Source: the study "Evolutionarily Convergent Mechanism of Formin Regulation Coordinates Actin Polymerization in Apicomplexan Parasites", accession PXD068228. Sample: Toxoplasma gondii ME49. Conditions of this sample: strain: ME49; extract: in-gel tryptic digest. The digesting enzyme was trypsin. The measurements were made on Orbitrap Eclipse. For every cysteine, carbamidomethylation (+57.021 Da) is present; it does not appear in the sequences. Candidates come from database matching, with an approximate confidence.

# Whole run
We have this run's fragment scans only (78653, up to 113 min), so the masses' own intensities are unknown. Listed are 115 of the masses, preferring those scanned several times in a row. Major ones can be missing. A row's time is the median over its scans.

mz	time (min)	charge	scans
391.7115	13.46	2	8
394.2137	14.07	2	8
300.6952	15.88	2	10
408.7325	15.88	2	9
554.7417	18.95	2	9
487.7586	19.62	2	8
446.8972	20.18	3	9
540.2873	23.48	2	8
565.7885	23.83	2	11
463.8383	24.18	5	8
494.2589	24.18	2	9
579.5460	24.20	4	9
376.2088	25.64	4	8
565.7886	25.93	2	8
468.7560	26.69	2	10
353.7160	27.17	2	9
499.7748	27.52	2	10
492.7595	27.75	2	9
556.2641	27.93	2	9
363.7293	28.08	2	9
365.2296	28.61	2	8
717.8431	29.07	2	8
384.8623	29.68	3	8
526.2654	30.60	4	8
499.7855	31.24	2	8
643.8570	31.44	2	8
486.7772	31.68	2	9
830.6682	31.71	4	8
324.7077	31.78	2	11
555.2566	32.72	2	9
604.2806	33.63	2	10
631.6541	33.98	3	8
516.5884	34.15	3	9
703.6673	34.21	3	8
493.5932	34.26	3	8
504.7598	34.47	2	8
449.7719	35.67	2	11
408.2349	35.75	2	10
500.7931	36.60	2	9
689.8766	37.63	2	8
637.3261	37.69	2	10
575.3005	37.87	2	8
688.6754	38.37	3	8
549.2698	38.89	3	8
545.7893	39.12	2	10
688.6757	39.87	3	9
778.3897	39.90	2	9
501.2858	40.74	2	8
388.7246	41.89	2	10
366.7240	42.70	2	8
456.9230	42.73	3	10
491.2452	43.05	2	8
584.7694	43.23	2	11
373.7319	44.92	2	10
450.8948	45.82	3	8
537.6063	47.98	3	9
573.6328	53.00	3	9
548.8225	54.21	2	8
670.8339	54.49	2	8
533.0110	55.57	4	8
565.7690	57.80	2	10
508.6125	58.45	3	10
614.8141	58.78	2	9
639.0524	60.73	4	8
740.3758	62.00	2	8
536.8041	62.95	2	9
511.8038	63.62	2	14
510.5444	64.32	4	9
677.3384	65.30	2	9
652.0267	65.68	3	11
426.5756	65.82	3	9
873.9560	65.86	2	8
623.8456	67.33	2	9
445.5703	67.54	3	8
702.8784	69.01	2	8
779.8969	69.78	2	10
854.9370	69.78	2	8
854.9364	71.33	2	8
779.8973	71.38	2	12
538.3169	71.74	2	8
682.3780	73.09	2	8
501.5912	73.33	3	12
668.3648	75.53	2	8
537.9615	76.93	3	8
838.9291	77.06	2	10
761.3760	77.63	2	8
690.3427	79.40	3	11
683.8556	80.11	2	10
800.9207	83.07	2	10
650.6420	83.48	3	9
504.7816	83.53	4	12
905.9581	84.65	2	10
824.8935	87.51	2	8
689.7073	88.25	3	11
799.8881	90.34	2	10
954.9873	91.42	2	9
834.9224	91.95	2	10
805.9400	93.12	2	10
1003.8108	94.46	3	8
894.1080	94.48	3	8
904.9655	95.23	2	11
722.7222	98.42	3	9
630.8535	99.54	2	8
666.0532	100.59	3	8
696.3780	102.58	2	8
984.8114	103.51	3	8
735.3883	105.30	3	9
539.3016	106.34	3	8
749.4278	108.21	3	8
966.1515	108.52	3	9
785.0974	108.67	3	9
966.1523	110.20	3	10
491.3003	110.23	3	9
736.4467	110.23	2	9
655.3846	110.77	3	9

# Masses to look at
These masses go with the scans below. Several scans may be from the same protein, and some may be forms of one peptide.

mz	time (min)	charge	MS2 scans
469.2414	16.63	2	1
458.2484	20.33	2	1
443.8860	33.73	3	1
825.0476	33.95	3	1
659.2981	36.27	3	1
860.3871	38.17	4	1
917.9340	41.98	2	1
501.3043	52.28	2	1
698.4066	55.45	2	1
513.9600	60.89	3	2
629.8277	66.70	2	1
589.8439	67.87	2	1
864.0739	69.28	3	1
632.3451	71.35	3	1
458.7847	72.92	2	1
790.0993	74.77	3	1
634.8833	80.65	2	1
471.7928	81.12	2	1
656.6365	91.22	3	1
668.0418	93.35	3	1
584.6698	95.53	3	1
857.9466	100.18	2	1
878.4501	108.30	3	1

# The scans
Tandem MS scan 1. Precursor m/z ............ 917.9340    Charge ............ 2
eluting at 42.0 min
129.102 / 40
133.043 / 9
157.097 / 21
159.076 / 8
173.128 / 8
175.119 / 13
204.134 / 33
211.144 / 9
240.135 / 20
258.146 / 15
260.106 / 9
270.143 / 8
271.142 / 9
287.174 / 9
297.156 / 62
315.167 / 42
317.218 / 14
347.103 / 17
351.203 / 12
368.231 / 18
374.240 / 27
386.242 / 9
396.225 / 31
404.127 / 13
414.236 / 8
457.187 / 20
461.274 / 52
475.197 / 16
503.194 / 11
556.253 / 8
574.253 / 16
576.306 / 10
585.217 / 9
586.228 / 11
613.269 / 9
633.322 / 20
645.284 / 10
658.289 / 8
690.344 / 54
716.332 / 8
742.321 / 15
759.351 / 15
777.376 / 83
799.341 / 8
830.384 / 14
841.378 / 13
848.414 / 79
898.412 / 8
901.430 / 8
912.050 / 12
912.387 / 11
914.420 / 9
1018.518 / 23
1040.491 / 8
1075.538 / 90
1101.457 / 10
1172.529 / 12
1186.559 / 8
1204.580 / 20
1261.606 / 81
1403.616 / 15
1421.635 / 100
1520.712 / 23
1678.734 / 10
Putative peptide: GVGTVCGEGVAASGGDSGIGK
Certainty: 98%
Peak assignments:
m/z 129.102: a2
m/z 133.043: C(cam) immonium
m/z 157.097: b2
m/z 159.076: GT internal
m/z 204.134: y2
m/z 240.135: VGT-H2O internal
m/z 258.146: VGT internal
m/z 260.106: VC internal
m/z 287.174: a4
m/z 297.156: b4-H2O
m/z 315.167: b4
m/z 317.218: y3
m/z 347.103: CGE internal
m/z 374.240: y4
m/z 386.242: a5
m/z 396.225: b5-H2O
m/z 404.127: CGEG internal
m/z 414.236: b5
m/z 461.274: y5
m/z 556.253: b6-H2O
m/z 576.306: y6
m/z 633.322: y7
m/z 690.344: y8
m/z 742.321: b8-H2O
m/z 777.376: y9
m/z 799.341: b9-H2O
m/z 848.414: y10
m/z 898.412: b10-H2O
m/z 1018.518: y12
m/z 1040.491: b12-H2O
m/z 1075.538: y13
m/z 1204.580: y14
m/z 1261.606: y15
m/z 1403.616: y16-H2O
m/z 1421.635: y16
m/z 1520.712: y17

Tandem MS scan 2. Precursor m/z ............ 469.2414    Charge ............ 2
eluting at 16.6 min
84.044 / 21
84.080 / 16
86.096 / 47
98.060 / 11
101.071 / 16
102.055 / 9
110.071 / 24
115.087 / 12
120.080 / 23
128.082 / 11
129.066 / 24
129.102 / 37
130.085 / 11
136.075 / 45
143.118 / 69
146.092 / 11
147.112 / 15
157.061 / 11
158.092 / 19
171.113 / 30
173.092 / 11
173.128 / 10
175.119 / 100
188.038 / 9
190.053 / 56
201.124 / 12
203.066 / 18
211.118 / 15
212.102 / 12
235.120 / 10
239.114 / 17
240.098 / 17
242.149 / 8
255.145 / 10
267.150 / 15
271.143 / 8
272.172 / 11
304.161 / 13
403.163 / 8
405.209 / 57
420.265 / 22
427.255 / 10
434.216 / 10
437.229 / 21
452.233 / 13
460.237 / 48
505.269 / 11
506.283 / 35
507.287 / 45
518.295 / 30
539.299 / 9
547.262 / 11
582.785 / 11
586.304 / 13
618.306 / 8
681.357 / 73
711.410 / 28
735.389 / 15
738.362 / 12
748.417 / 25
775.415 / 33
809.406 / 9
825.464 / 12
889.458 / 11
Putative peptide: QQYITER
Certainty: 99%
Peak assignments:
m/z 84.044: E-H2O immonium
m/z 86.096: L/I immonium
m/z 101.071: a1
m/z 102.055: E immonium
m/z 136.075: Y immonium
m/z 158.092: y1-NH3
m/z 175.119: y1
m/z 239.114: b2-H2O
m/z 240.098: b2-NH3
m/z 304.161: y2
m/z 403.163: b3-NH3
m/z 405.209: y3
m/z 460.237: parent-H2O 2+
m/z 518.295: y4
m/z 681.357: y5

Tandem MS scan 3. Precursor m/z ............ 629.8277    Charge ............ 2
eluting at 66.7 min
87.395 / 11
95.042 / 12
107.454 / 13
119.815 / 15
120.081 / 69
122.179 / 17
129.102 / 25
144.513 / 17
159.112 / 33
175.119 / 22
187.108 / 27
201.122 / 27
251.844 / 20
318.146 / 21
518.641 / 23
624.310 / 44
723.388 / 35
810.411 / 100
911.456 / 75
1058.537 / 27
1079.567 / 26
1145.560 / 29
Putative peptide: LSFTSVQSFSR
Certainty: 99%
Peak assignments:
m/z 120.081: F immonium
m/z 159.112: SV-CO internal
m/z 175.119: y1
m/z 187.108: SV internal
m/z 201.122: b2
m/z 624.310: y5
m/z 723.388: y6
m/z 810.411: y7
m/z 911.456: y8
m/z 1058.537: y9
m/z 1145.560: y10

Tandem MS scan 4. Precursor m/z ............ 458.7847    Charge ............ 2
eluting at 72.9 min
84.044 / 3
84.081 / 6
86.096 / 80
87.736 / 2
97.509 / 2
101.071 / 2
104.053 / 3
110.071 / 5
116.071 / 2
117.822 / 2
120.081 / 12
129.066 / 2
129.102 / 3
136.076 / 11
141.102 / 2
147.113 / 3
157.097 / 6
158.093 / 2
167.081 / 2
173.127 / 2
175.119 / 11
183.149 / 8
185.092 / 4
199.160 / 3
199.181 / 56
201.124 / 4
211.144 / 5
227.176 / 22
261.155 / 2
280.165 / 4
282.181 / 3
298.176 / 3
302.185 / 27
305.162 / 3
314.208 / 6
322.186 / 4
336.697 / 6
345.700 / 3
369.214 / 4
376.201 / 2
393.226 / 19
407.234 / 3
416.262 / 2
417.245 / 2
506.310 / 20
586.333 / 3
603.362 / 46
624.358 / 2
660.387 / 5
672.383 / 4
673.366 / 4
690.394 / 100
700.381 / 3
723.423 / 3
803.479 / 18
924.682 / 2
Putative peptide: LLSPLAFR
Certainty: 99%
Peak assignments:
m/z 86.096: L/I immonium
m/z 120.081: F immonium
m/z 157.097: SP-CO internal
m/z 158.093: y1-NH3
m/z 167.081: SP-H2O internal
m/z 173.127: LS-CO internal
m/z 175.119: y1
m/z 183.149: PL-CO internal
m/z 185.092: SP internal
m/z 199.181: a2
m/z 201.124: LS internal
m/z 211.144: PL internal
m/z 227.176: b2
m/z 280.165: LSP-H2O internal
m/z 282.181: PLA internal
m/z 298.176: LSP internal
m/z 302.185: y5 2+
m/z 305.162: y2-NH3
m/z 314.208: b3
m/z 322.186: y2
m/z 336.697: y6-H2O 2+
m/z 345.700: y6 2+
m/z 369.214: SPLA internal
m/z 376.201: y3-NH3
m/z 393.226: y3
m/z 506.310: y4
m/z 586.333: y5-NH3
m/z 603.362: y5
m/z 672.383: y6-H2O
m/z 673.366: y6-NH3
m/z 690.394: y6
m/z 803.479: y7

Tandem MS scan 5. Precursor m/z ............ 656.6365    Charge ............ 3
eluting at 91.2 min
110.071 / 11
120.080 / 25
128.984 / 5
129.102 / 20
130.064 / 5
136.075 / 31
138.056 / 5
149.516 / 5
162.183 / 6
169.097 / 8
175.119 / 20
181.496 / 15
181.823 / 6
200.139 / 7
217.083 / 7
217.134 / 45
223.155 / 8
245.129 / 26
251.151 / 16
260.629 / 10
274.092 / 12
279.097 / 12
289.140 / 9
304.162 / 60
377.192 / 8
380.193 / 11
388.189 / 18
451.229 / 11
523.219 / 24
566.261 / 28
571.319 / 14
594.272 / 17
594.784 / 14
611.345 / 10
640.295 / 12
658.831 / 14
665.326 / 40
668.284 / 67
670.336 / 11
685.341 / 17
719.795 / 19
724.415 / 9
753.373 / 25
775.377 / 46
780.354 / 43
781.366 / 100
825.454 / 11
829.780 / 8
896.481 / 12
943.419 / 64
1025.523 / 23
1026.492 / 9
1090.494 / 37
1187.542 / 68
Putative peptide: HLEACGLPFYDVFDER
Certainty: 99%
Peak assignments:
m/z 110.071: H immonium
m/z 120.080: F immonium
m/z 136.075: Y immonium
m/z 175.119: y1
m/z 217.134: PF-CO internal
m/z 223.155: a2
m/z 245.129: PF internal
m/z 251.151: b2
m/z 279.097: YD internal
m/z 304.162: y2
m/z 380.193: b3
m/z 451.229: b4
m/z 523.219: PFYD internal
m/z 566.261: y4
m/z 594.272: y9 2+
m/z 594.784: b10 2+
m/z 665.326: y5
m/z 668.284: b6
m/z 753.373: a7
m/z 780.354: y6
m/z 781.366: b7
m/z 943.419: y7
m/z 1090.494: y8
m/z 1187.542: y9

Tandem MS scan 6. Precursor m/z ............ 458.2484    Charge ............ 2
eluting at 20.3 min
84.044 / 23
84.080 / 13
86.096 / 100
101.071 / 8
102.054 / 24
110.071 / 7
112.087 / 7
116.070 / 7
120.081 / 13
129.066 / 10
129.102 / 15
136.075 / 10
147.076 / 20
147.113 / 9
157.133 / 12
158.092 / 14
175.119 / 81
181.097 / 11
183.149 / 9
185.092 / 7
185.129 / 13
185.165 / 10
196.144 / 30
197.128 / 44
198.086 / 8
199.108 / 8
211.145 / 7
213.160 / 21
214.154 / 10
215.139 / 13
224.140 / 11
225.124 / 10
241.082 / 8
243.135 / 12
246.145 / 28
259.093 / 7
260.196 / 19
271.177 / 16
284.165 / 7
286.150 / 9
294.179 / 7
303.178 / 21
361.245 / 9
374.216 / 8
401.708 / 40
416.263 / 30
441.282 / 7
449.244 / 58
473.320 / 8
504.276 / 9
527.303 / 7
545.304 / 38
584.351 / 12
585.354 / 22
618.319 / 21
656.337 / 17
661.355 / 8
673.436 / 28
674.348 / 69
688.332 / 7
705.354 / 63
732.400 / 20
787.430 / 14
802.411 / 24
Putative peptide: QLEELQR
Certainty: 99%
Peak assignments:
m/z 84.044: E-H2O immonium
m/z 86.096: L/I immonium
m/z 101.071: a1
m/z 102.054: E immonium
m/z 112.087: R-NH3 immonium
m/z 158.092: y1-NH3
m/z 175.119: y1
m/z 214.154: a2
m/z 224.140: b2-H2O
m/z 225.124: b2-NH3
m/z 286.150: y2-NH3
m/z 303.178: y2
m/z 416.263: y3
m/z 449.244: parent-H2O 2+
m/z 545.304: y4
m/z 656.337: y5-H2O
m/z 674.348: y5
m/z 787.430: y6

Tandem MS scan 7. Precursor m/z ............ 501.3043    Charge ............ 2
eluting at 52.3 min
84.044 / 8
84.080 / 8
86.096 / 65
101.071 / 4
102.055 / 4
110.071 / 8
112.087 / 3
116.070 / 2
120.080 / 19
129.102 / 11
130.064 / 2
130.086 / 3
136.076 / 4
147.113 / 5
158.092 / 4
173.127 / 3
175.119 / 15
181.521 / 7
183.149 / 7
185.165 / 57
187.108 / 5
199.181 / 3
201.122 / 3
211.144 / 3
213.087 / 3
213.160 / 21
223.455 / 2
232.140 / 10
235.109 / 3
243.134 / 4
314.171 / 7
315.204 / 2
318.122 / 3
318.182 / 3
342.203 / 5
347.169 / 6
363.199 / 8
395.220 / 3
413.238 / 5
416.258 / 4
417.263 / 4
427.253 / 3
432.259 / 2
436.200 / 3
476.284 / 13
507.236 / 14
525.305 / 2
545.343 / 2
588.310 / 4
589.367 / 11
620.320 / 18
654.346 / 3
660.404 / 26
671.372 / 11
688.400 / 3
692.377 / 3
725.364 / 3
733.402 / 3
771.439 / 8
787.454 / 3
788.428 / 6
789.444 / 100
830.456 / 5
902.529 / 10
Putative peptide: VIEALISTR
Certainty: 99%
Peak assignments:
m/z 84.044: E-H2O immonium
m/z 86.096: L/I immonium
m/z 102.055: E immonium
m/z 112.087: R-NH3 immonium
m/z 158.092: y1-NH3
m/z 173.127: IS-CO internal
m/z 175.119: y1
m/z 185.165: a2
m/z 201.122: IS internal
m/z 213.160: b2
m/z 243.134: IE internal
m/z 314.171: IEA internal
m/z 342.203: b3
m/z 363.199: y3
m/z 413.238: b4
m/z 427.253: IEAL internal
m/z 476.284: y4
m/z 589.367: y5
m/z 660.404: y6
m/z 771.439: y7-H2O
m/z 789.444: y7
m/z 902.529: y8

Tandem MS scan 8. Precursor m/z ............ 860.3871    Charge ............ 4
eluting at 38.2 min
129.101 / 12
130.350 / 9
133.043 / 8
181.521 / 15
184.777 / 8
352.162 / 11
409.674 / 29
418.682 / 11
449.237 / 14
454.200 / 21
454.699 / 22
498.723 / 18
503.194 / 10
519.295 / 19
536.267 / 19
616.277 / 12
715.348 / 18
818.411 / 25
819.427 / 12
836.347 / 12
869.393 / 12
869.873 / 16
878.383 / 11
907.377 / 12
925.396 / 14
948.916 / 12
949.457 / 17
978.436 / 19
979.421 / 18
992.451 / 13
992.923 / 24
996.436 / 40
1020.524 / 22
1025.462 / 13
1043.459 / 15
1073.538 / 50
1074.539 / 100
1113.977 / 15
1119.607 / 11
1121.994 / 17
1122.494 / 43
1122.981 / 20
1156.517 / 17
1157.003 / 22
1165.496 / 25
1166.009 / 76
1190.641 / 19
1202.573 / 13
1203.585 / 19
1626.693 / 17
Putative peptide: QHAAEETSAAISGTTSAAQGGDKEDESCLSSGSAK
Certainty: 90%
Peak assignments:
m/z 129.101: y1-H2O
m/z 133.043: C(cam) immonium
m/z 418.682: b8-H2O 2+
m/z 449.237: y5
m/z 454.200: b9-H2O 2+
m/z 454.699: b9-NH3 2+
m/z 498.723: b10 2+
m/z 536.267: y6
m/z 836.347: b8-H2O
m/z 907.377: b9-H2O
m/z 925.396: b9
m/z 948.916: y19 2+
m/z 978.436: b10-H2O
m/z 979.421: b10-NH3
m/z 996.436: b10
m/z 1025.462: y10
m/z 1121.994: y23 2+
m/z 1122.494: y11-H2O
m/z 1156.517: y24-H2O 2+
m/z 1157.003: y24-NH3 2+
m/z 1165.496: y24 2+
m/z 1626.693: y16

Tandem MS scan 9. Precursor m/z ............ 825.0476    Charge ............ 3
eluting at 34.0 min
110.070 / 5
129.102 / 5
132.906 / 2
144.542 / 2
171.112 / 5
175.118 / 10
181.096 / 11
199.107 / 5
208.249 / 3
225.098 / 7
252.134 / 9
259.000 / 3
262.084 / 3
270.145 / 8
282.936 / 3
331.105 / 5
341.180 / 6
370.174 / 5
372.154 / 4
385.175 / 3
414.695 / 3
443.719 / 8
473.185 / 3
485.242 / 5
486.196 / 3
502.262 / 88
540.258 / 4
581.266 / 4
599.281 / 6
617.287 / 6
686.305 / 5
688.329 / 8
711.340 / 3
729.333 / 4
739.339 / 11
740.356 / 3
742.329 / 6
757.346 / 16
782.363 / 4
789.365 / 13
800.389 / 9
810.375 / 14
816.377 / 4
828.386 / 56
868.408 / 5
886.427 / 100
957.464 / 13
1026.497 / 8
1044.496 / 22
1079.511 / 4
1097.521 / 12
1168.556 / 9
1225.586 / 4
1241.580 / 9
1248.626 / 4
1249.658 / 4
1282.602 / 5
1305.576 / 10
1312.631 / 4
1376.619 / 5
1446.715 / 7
Putative peptide: HSSSSLSAAPTAAGGM(ox)SAPTADPTER
Certainty: 99%
Peak assignments:
m/z 110.070: H immonium
m/z 171.112: PT-CO internal
m/z 175.118: y1
m/z 181.096: PT-H2O internal
m/z 199.107: PT internal
m/z 225.098: b2
m/z 252.134: APT-H2O internal
m/z 262.084: GGM(ox) internal
m/z 270.145: APT internal
m/z 341.180: AAPT internal
m/z 370.174: b8-H2O 2+
m/z 385.175: PTAD internal
m/z 414.695: b9 2+
m/z 443.719: y8 2+
m/z 485.242: y4-NH3
m/z 486.196: b5
m/z 502.262: y4
m/z 540.258: b12-H2O 2+
m/z 581.266: b6-H2O
m/z 599.281: b6
m/z 617.287: y5
m/z 686.305: b7
m/z 688.329: y6
m/z 739.339: b8-H2O
m/z 757.346: b8
m/z 789.365: y7
m/z 800.389: a9
m/z 810.375: b9-H2O
m/z 828.386: b9
m/z 868.408: y8-H2O
m/z 886.427: y8
m/z 957.464: y9
m/z 1026.497: b11
m/z 1044.496: y10
m/z 1079.511: b12-H2O
m/z 1097.521: b12
m/z 1168.556: b13
m/z 1225.586: b14
m/z 1241.580: y13-CH4SO
m/z 1282.602: b15
m/z 1305.576: y13
m/z 1376.619: y14

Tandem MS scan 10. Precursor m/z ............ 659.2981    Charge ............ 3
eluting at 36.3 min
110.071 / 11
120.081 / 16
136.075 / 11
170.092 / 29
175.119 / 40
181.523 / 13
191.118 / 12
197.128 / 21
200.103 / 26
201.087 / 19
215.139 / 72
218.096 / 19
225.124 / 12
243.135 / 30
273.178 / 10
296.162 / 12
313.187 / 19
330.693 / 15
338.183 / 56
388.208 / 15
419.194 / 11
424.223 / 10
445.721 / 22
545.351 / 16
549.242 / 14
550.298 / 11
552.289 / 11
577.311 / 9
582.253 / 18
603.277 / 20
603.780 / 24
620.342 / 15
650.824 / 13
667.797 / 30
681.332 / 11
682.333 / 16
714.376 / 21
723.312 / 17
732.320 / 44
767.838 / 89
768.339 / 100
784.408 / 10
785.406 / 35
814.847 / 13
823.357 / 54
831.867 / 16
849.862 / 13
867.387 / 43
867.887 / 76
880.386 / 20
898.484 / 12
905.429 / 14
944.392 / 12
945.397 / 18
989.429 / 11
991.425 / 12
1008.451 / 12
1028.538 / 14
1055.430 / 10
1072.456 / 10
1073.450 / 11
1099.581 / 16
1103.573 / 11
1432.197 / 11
Putative peptide: ELAQAEEAEDDDDTLRR
Certainty: 99%
Peak assignments:
m/z 175.119: y1
m/z 215.139: a2
m/z 225.124: b2-H2O
m/z 243.135: b2
m/z 273.178: y4 2+
m/z 296.162: b3-H2O
m/z 313.187: LAQ internal
m/z 330.693: y5 2+
m/z 388.208: y6 2+
m/z 424.223: b4-H2O
m/z 445.721: y7 2+
m/z 545.351: y4
m/z 603.277: y10 2+
m/z 603.780: y10 2+ isotope
m/z 667.797: y11 2+
m/z 723.312: y12-H2O 2+
m/z 732.320: y12 2+
m/z 767.838: y13 2+
m/z 768.339: y13 2+ isotope
m/z 823.357: y14-NH3 2+
m/z 831.867: y14 2+
m/z 867.387: y15 2+
m/z 867.887: y15 2+ isotope

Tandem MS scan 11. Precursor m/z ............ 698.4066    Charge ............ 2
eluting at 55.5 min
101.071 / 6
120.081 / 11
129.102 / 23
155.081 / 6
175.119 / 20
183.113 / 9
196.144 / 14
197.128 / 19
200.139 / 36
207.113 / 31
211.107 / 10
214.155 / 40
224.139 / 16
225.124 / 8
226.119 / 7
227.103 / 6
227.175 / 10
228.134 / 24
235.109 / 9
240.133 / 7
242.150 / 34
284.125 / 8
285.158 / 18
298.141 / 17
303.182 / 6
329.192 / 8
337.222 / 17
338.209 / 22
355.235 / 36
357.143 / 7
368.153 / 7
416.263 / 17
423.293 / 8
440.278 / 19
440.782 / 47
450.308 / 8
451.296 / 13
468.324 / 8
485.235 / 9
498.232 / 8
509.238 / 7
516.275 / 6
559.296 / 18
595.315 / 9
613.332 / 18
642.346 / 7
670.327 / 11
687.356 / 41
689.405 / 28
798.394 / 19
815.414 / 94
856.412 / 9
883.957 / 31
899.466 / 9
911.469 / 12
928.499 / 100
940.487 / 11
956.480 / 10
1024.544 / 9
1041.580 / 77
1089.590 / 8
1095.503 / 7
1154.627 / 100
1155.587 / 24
Putative peptide: QLLLLQQQQQR
Certainty: 99%
Peak assignments:
m/z 101.071: a1
m/z 175.119: y1
m/z 214.155: a2
m/z 224.139: b2-H2O
m/z 225.124: b2-NH3
m/z 227.175: LL internal
m/z 242.150: b2
m/z 303.182: y2
m/z 337.222: b3-H2O
m/z 338.209: b3-NH3
m/z 355.235: b3
m/z 450.308: b4-H2O
m/z 451.296: b4-NH3
m/z 468.324: b4
m/z 559.296: y4
m/z 670.327: y5-NH3
m/z 687.356: y5
m/z 689.405: parent-H2O 2+
m/z 798.394: y6-NH3
m/z 815.414: y6
m/z 911.469: y7-NH3
m/z 928.499: y7
m/z 1041.580: y8

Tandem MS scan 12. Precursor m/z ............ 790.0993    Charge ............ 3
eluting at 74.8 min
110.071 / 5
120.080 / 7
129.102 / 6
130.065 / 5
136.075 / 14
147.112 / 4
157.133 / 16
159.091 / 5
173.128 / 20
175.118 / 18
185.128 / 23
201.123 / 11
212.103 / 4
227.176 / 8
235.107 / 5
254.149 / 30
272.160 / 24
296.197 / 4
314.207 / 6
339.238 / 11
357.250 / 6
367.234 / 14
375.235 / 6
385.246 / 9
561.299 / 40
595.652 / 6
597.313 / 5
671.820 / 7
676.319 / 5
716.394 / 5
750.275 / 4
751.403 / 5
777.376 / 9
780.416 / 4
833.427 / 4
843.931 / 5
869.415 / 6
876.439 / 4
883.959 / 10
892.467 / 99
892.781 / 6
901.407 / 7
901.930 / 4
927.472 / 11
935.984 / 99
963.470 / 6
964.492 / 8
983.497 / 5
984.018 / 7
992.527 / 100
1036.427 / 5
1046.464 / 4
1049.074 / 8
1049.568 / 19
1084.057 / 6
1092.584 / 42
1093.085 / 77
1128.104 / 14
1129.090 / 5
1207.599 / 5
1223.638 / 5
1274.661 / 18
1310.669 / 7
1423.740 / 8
Putative peptide: LASILSPQQRPTLSVTDGESLR
Certainty: 99%
Peak assignments:
m/z 157.133: a2
m/z 173.128: SI-CO internal
m/z 175.118: y1
m/z 185.128: b2
m/z 201.123: SI internal
m/z 227.176: IL internal
m/z 254.149: b3-H2O
m/z 272.160: b3
m/z 296.197: SIL-H2O internal
m/z 314.207: SIL internal
m/z 357.250: a4
m/z 367.234: b4-H2O
m/z 375.235: y3
m/z 385.246: b4
m/z 561.299: y5
m/z 676.319: y6
m/z 777.376: y7
m/z 843.931: y15 2+
m/z 876.439: y8
m/z 883.959: y16-NH3 2+
m/z 892.467: y16 2+
m/z 927.472: y17-NH3 2+
m/z 935.984: y17 2+
m/z 963.470: y9
m/z 984.018: y18-NH3 2+
m/z 992.527: y18 2+
m/z 1049.074: y19 2+
m/z 1049.568: y19 2+ isotope
m/z 1084.057: y20-NH3 2+
m/z 1092.584: y20 2+
m/z 1093.085: y20 2+ isotope
m/z 1128.104: y21 2+
m/z 1274.661: y12

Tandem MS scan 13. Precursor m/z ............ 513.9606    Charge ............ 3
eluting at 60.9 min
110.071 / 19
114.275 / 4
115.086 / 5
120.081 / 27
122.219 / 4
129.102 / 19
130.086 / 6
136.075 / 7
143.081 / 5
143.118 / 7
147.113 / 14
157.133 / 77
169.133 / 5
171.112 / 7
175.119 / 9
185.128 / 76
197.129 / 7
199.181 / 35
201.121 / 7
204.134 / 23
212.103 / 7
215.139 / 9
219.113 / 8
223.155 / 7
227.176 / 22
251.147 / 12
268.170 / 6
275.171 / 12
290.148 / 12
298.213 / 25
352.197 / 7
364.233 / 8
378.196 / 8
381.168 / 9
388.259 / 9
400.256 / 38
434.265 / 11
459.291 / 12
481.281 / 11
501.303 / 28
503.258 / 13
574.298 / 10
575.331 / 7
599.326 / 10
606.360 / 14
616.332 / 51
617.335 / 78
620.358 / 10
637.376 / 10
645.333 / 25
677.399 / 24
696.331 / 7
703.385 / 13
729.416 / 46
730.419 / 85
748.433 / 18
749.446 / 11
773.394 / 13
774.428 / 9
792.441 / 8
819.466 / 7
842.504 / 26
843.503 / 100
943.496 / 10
Putative peptide: ILHANATAAAFALAGK
Certainty: 99%
Peak assignments:
m/z 110.071: H immonium
m/z 120.081: F immonium
m/z 129.102: y1-H2O
m/z 130.086: y1-NH3
m/z 147.113: y1
m/z 199.181: a2
m/z 204.134: y2
m/z 227.176: b2
m/z 275.171: y3
m/z 290.148: AAF internal
m/z 352.197: b7-H2O 2+
m/z 364.233: b3
m/z 388.259: y4
m/z 459.291: y5
m/z 606.360: y6
m/z 620.358: b6
m/z 677.399: y7
m/z 703.385: b7-H2O
m/z 748.433: y8
m/z 774.428: b8-H2O
m/z 792.441: b8
m/z 819.466: y9
Likely interfering peptide: ALLIDTPVGK, 2+, precursor 513.81. Ions: b2 185.128, b3 298.213, y4 400.256, y5 501.303, y6 616.332, y7 729.416

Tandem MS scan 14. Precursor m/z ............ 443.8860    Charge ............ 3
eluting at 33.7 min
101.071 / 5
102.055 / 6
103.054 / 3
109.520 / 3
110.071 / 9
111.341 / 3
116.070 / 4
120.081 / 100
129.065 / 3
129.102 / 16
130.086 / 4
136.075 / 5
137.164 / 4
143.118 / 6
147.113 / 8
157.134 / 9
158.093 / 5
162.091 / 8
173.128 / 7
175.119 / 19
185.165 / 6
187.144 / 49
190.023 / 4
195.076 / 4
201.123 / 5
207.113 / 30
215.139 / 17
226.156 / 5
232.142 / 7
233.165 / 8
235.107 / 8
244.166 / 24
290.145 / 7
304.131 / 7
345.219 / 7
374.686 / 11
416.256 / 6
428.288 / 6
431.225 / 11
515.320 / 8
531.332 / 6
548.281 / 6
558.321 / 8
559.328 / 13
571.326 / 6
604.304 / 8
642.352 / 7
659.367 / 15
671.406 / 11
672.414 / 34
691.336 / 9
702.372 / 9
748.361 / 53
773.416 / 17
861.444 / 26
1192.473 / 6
Putative peptide: FSSFLGSGKEDR
Certainty: 99%
Peak assignments:
m/z 102.055: E immonium
m/z 120.081: F immonium
m/z 158.093: y1-NH3
m/z 175.119: y1
m/z 207.113: a2
m/z 235.107: b2
m/z 290.145: y2
m/z 304.131: b3-H2O
m/z 374.686: y7 2+
m/z 431.225: y8 2+
m/z 548.281: y10 2+
m/z 604.304: y5
m/z 691.336: y6
m/z 748.361: y7
m/z 861.444: y8

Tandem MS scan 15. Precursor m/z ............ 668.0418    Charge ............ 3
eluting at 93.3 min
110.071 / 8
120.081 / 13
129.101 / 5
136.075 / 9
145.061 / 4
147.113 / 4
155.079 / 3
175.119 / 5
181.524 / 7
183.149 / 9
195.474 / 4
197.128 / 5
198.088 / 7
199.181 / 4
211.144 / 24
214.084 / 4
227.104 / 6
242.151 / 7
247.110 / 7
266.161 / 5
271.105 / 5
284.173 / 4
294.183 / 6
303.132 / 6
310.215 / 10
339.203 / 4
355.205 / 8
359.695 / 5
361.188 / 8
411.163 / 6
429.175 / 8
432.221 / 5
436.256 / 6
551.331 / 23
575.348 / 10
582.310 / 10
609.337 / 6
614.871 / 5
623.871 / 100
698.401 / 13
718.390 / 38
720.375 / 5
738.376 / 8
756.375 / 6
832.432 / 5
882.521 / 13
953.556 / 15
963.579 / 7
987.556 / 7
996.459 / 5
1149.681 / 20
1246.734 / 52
Putative peptide: GSASGSPLVPPVAALFPVAHK
Certainty: 99%
Peak assignments:
m/z 110.071: H immonium
m/z 120.081: F immonium
m/z 129.101: y1-H2O
m/z 145.061: b2
m/z 147.113: y1
m/z 183.149: PL-CO internal
m/z 197.128: VP internal
m/z 198.088: b3-H2O
m/z 211.144: PL internal
m/z 242.151: VAA internal
m/z 266.161: y2-H2O
m/z 284.173: y2
m/z 294.183: VPP internal
m/z 303.132: b4
m/z 310.215: PLV internal
m/z 339.203: PVAA internal
m/z 429.175: b6-H2O
m/z 436.256: PPVAA internal
m/z 551.331: y5
m/z 575.348: y11 2+
m/z 623.871: y12 2+
m/z 698.401: y6
m/z 738.376: b9-H2O
m/z 882.521: y8
m/z 953.556: y9
m/z 1149.681: y11
m/z 1246.734: y12

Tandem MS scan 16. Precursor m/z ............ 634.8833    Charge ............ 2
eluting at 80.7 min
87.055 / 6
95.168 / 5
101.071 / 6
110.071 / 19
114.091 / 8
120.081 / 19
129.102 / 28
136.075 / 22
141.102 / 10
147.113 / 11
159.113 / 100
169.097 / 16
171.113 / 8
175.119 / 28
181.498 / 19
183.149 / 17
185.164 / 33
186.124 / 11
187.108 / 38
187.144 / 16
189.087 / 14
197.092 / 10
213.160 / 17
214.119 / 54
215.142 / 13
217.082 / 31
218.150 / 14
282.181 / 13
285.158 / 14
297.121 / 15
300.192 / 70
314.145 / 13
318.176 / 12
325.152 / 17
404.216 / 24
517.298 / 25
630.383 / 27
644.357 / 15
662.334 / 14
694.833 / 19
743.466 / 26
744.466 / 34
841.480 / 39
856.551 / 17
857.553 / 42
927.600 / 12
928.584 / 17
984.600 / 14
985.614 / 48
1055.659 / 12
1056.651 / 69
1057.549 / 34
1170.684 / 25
Putative peptide: VNAGALLLIGEAK
Certainty: 99%
Peak assignments:
m/z 87.055: N immonium
m/z 129.102: y1-H2O
m/z 147.113: y1
m/z 186.124: a2
m/z 197.092: b2-NH3
m/z 214.119: b2
m/z 218.150: y2
m/z 285.158: b3
m/z 314.145: NAGA internal
m/z 325.152: b4-NH3
m/z 404.216: y4
m/z 517.298: y5
m/z 630.383: y6
m/z 743.466: y7
m/z 856.551: y8
m/z 927.600: y9
m/z 984.600: y10
m/z 1055.659: y11

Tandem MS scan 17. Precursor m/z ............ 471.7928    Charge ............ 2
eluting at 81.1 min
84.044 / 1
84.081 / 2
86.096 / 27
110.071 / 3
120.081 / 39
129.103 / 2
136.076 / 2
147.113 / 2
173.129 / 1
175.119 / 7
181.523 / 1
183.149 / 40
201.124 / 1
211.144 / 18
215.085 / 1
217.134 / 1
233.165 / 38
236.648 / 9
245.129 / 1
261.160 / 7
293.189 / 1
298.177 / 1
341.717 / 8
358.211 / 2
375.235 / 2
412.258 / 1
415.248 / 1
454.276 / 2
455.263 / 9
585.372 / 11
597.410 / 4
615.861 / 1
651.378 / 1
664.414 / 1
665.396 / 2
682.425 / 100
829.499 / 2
Putative peptide: LFPLPSLR
Certainty: 99%
Peak assignments:
m/z 86.096: L/I immonium
m/z 120.081: F immonium
m/z 173.129: SL-CO internal
m/z 175.119: y1
m/z 183.149: PL-CO internal
m/z 201.124: SL internal
m/z 211.144: PL internal
m/z 217.134: FP-CO internal
m/z 233.165: a2
m/z 236.648: y4 2+
m/z 245.129: FP internal
m/z 261.160: b2
m/z 293.189: y5 2+
m/z 298.177: LPS internal
m/z 341.717: y6 2+
m/z 358.211: b3
m/z 375.235: y3
m/z 415.248: y7 2+
m/z 454.276: y4-H2O
m/z 455.263: y4-NH3
m/z 585.372: y5
m/z 664.414: y6-H2O
m/z 665.396: y6-NH3
m/z 682.425: y6
m/z 829.499: y7

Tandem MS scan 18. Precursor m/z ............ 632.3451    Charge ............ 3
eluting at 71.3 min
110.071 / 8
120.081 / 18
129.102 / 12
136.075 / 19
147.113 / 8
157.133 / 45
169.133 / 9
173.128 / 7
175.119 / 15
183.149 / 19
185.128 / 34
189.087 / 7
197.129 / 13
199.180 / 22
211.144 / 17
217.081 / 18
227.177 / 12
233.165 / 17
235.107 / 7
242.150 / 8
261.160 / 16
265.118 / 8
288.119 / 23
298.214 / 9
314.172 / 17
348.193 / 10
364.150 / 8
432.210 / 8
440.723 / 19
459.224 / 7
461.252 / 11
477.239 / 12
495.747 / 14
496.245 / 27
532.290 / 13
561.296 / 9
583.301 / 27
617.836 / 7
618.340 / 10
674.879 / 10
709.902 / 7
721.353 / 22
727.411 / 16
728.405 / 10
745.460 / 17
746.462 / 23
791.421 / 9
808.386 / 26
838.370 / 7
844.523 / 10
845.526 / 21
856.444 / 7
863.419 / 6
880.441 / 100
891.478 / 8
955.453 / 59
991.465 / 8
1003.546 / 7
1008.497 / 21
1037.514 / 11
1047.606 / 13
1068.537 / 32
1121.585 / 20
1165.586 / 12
Putative peptide: ALEYALLLQPNHAGASAR
Certainty: 99%
Peak assignments:
m/z 110.071: H immonium
m/z 136.075: Y immonium
m/z 157.133: a2
m/z 175.119: y1
m/z 185.128: b2
m/z 199.180: LL-CO internal
m/z 227.177: LL internal
m/z 235.107: YA internal
m/z 242.150: LQ internal
m/z 298.214: ALL internal
m/z 314.172: b3
m/z 348.193: YAL internal
m/z 364.150: EYA internal
m/z 432.210: y9-NH3 2+
m/z 440.723: y9 2+
m/z 459.224: b4-H2O
m/z 461.252: y5
m/z 477.239: b4
m/z 495.747: y10-H2O 2+
m/z 496.245: y10-NH3 2+
m/z 532.290: y6
m/z 561.296: y11 2+
m/z 617.836: y12 2+
m/z 618.340: y12 2+ isotope
m/z 709.902: y14 2+
m/z 791.421: y15 2+
m/z 863.419: y9-NH3
m/z 880.441: y9
m/z 991.465: y10-NH3
m/z 1008.497: y10
m/z 1121.585: y11

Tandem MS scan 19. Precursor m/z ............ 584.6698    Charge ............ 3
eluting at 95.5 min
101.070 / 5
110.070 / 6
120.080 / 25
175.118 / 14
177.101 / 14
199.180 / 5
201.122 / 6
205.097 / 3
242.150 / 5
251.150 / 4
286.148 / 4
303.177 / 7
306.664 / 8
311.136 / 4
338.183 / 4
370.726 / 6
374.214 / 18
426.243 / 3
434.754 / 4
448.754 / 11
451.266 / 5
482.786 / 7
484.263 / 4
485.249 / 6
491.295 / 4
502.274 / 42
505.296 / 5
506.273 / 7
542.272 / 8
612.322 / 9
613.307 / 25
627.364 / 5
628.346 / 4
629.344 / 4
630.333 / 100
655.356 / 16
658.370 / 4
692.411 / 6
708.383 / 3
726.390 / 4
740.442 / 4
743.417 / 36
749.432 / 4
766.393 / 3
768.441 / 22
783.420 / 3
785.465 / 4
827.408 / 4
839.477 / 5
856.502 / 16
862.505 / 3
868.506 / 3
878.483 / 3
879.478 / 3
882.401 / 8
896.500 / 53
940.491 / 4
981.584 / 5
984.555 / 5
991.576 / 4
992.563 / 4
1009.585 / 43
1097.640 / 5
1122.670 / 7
Putative peptide: GFSLHLLQLLQQAQR
Certainty: 99%
Peak assignments:
m/z 101.070: Q immonium
m/z 110.070: H immonium
m/z 120.080: F immonium
m/z 175.118: y1
m/z 177.101: a2
m/z 201.122: SL internal
m/z 205.097: b2
m/z 242.150: LQ internal
m/z 251.150: LH internal
m/z 286.148: y2-NH3
m/z 303.177: y2
m/z 338.183: SLH internal
m/z 374.214: y3
m/z 448.754: b8 2+
m/z 451.266: SLHL internal
m/z 484.263: y4-H2O
m/z 485.249: y4-NH3
m/z 502.274: y4
m/z 505.296: b9 2+
m/z 542.272: b5
m/z 613.307: y5-NH3
m/z 627.364: a6
m/z 630.333: y5
m/z 655.356: b6
m/z 726.390: y6-NH3
m/z 740.442: a7
m/z 743.417: y6
m/z 768.441: b7
m/z 839.477: y7-NH3
m/z 856.502: y7
m/z 868.506: a8
m/z 878.483: b8-H2O
m/z 879.478: b8-NH3
m/z 896.500: b8
m/z 981.584: a9
m/z 984.555: y8
m/z 991.576: b9-H2O
m/z 992.563: b9-NH3
m/z 1009.585: b9
m/z 1097.640: y9
m/z 1122.670: b10

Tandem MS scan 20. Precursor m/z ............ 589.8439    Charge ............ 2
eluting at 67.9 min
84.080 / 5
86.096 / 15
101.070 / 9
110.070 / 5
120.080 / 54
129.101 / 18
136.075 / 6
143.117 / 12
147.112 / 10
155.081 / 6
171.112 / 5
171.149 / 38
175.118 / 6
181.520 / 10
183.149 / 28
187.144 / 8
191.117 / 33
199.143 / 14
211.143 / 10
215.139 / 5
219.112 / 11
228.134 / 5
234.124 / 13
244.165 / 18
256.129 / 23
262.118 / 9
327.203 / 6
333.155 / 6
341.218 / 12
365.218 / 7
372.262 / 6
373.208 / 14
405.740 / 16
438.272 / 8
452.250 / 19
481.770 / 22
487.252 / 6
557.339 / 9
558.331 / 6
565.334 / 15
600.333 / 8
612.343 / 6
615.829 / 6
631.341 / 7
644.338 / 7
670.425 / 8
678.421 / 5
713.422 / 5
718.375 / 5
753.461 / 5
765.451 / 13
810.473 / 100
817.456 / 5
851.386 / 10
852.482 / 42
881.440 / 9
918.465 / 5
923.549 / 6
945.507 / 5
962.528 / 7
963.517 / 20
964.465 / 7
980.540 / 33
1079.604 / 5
Putative peptide: VVQSSLLSFAK
Certainty: 99%
Peak assignments:
m/z 84.080: K-NH3 immonium
m/z 86.096: L/I immonium
m/z 101.070: Q immonium
m/z 120.080: F immonium
m/z 129.101: y1-H2O
m/z 147.112: y1
m/z 171.149: a2
m/z 199.143: b2
m/z 327.203: b3
m/z 365.218: y3
m/z 452.250: y4
m/z 481.770: y9-H2O 2+
m/z 565.334: y5
m/z 678.421: y6
m/z 765.451: y7
m/z 852.482: y8
m/z 962.528: y9-H2O
m/z 963.517: y9-NH3
m/z 980.540: y9
m/z 1079.604: y10

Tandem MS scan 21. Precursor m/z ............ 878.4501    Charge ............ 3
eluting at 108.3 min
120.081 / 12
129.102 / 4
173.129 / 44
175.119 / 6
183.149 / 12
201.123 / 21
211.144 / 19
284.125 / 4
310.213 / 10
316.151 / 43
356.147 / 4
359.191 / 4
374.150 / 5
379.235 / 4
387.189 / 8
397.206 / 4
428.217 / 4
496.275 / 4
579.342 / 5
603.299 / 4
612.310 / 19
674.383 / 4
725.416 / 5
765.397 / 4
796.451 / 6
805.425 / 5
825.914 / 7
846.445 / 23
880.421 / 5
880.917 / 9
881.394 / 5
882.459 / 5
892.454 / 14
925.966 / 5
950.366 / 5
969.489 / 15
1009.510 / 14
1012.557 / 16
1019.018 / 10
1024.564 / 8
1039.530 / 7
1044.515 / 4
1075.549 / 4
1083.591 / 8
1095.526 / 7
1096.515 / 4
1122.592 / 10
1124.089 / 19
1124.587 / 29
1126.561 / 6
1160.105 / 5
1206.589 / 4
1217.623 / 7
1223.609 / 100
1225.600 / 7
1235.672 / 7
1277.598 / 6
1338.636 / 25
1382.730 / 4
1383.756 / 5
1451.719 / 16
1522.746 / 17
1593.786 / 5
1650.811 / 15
Putative peptide: SLDAPLVSSLGAALDPSFSMEEIRK
Certainty: 90%
Peak assignments:
m/z 120.081: F immonium
m/z 129.102: y1-H2O
m/z 173.129: a2
m/z 183.149: PL-CO internal
m/z 201.123: b2
m/z 211.144: PL internal
m/z 284.125: DAP internal
m/z 310.213: PLV internal
m/z 316.151: b3
m/z 359.191: a4
m/z 387.189: b4
m/z 397.206: LDAP internal
m/z 603.299: y10-H2O 2+
m/z 612.310: y10 2+
m/z 674.383: y5
m/z 805.425: y6
m/z 825.914: y15 2+
m/z 882.459: y16 2+
m/z 892.454: y7
m/z 925.966: y17 2+
m/z 969.489: y18 2+
m/z 1019.018: y19 2+
m/z 1039.530: y8
m/z 1075.549: y20 2+
m/z 1124.089: y21 2+
m/z 1124.587: y21 2+ isotope
m/z 1126.561: y9
m/z 1206.589: y10-NH3
m/z 1223.609: y10
m/z 1338.636: y11
m/z 1451.719: y12
m/z 1522.746: y13
m/z 1593.786: y14
m/z 1650.811: y15

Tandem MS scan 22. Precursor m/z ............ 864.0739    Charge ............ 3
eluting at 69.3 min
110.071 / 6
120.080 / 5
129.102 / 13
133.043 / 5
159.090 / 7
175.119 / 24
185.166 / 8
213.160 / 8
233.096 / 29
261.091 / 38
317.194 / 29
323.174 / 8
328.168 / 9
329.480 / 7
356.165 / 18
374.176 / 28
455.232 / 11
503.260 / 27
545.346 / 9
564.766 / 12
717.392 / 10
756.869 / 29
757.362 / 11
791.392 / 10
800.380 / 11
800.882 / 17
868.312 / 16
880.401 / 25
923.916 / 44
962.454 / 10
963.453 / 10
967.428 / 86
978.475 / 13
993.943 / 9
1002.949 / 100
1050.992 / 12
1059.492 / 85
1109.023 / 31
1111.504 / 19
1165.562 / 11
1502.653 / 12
Putative peptide: EMLVLASSCSPSSLPCRPDADAAR
Certainty: 99%
Peak assignments:
m/z 133.043: C(cam) immonium
m/z 175.119: y1
m/z 185.166: LV-CO internal
m/z 213.160: LV internal
m/z 233.096: a2
m/z 261.091: b2
m/z 317.194: y3
m/z 356.165: b3-H2O
m/z 374.176: b3
m/z 455.232: b4-H2O
m/z 503.260: y5
m/z 564.766: y10 2+
m/z 756.869: y14 2+
m/z 800.380: y15 2+
m/z 800.882: y15 2+ isotope
m/z 880.401: y16 2+
m/z 923.916: y17 2+
m/z 967.428: y18 2+
m/z 993.943: y19-H2O 2+
m/z 1002.949: y19 2+
m/z 1059.492: y20 2+
m/z 1109.023: y21 2+
m/z 1111.504: y10-NH3
m/z 1165.562: y22 2+

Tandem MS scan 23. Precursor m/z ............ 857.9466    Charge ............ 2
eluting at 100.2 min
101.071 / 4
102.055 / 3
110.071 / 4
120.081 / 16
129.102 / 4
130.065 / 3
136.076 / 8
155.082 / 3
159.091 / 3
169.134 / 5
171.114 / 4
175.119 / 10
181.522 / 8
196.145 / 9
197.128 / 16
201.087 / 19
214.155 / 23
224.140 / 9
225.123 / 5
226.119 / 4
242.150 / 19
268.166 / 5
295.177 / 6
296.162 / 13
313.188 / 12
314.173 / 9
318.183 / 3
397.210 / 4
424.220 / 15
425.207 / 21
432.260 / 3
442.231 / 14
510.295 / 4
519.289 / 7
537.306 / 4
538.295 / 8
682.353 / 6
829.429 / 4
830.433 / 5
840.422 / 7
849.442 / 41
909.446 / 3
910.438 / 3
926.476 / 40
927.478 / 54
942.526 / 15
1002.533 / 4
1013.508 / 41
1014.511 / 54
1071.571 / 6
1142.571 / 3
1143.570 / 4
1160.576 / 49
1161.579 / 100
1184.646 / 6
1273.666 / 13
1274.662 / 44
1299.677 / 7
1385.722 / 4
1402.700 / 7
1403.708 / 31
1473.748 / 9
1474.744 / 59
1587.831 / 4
Putative peptide: QLAEIFSPFYSGLSR
Certainty: 99%
Peak assignments:
m/z 101.071: a1
m/z 102.055: E immonium
m/z 120.081: F immonium
m/z 136.076: Y immonium
m/z 171.114: GL internal
m/z 175.119: y1
m/z 201.087: AE internal
m/z 214.155: a2
m/z 224.140: b2-H2O
m/z 225.123: b2-NH3
m/z 242.150: b2
m/z 295.177: b3-H2O
m/z 296.162: b3-NH3
m/z 313.188: b3
m/z 314.173: LAE internal
m/z 424.220: b4-H2O
m/z 425.207: b4-NH3
m/z 432.260: y4
m/z 442.231: b4
m/z 519.289: y5
m/z 537.306: b5-H2O
m/z 538.295: b5-NH3
m/z 682.353: y6
m/z 829.429: y7
m/z 849.442: parent-NH3 2+
m/z 909.446: y8-NH3
m/z 926.476: y8
m/z 1013.508: y9
m/z 1142.571: y10-H2O
m/z 1143.570: y10-H2O isotope
m/z 1160.576: y10
m/z 1273.666: y11
m/z 1402.700: y12
m/z 1473.748: y13

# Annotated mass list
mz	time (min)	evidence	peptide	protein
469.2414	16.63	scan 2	QQYITER	Tetratricopeptide repeat-containing protein (S8GH21)
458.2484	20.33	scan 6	QLEELQR	Tetratricopeptide repeat-containing protein (S8GH21)
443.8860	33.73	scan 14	FSSFLGSGKEDR	Tetratricopeptide repeat-containing protein (S8GH21)
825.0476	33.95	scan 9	HSSSSLSAAPTAAGGM(ox)SAPTADPTER	Tetratricopeptide repeat-containing protein (S8GH21)
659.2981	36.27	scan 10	ELAQAEEAEDDDDTLRR	Tetratricopeptide repeat-containing protein (S8GH21)
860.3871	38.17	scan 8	QHAAEETSAAISGTTSAAQGGDKEDESCLSSGSAK	Tetratricopeptide repeat-containing protein (S8GH21)
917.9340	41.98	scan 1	GVGTVCGEGVAASGGDSGIGK	Tetratricopeptide repeat-containing protein (S8GH21)
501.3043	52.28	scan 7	VIEALISTR	Tetratricopeptide repeat-containing protein (S8GH21)
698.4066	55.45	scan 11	QLLLLQQQQQR	Tetratricopeptide repeat-containing protein (S8GH21)
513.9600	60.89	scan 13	ILHANATAAAFALAGK	Tetratricopeptide repeat-containing protein (S8GH21)
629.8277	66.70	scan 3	LSFTSVQSFSR	Tetratricopeptide repeat-containing protein (S8GH21)
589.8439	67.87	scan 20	VVQSSLLSFAK	Tetratricopeptide repeat-containing protein (S8GH21)
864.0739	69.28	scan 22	EMLVLASSCSPSSLPCRPDADAAR	Tetratricopeptide repeat-containing protein (S8GH21)
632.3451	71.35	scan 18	ALEYALLLQPNHAGASAR	Tetratricopeptide repeat-containing protein (S8GH21)
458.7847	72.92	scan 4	LLSPLAFR	Tetratricopeptide repeat-containing protein (S8GH21)
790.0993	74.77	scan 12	LASILSPQQRPTLSVTDGESLR	Tetratricopeptide repeat-containing protein (S8GH21)
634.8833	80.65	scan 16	VNAGALLLIGEAK	Tetratricopeptide repeat-containing protein (S8GH21)
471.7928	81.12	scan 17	LFPLPSLR	Tetratricopeptide repeat-containing protein (S8GH21)
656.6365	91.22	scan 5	HLEACGLPFYDVFDER	Tetratricopeptide repeat-containing protein (S8GH21)
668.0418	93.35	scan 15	GSASGSPLVPPVAALFPVAHK	Tetratricopeptide repeat-containing protein (S8GH21)
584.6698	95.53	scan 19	GFSLHLLQLLQQAQR	Tetratricopeptide repeat-containing protein (S8GH21)
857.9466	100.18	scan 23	QLAEIFSPFYSGLSR	Tetratricopeptide repeat-containing protein (S8GH21)
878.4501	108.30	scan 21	SLDAPLVSSLGAALDPSFSMEEIRK	Tetratricopeptide repeat-containing protein (S8GH21)

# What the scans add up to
- Scans 1, 2, 3, 4, 5, 6, 7, 8, 9, 10, 11, 12, 13, 14, 15, 16, 17, 18, 19, 20, 21, 22 and 23: 23 peptides of Tetratricopeptide repeat-containing protein (TGME49_287480, S8GH21). These scans cover residues 87-102, 314-335, 340-357, 417-423, 483-489, 593-607, 701-711, 793-808, 846-866, 1089-1097, 1160-1171, 1685-1719, 1814-1838, 1942-1962, 2018-2042, 2446-2458, 2578-2601, 2977-2984, 3246-3256, 3280-3294, 3612-3637 and 3709-3719 of its 4975 residues.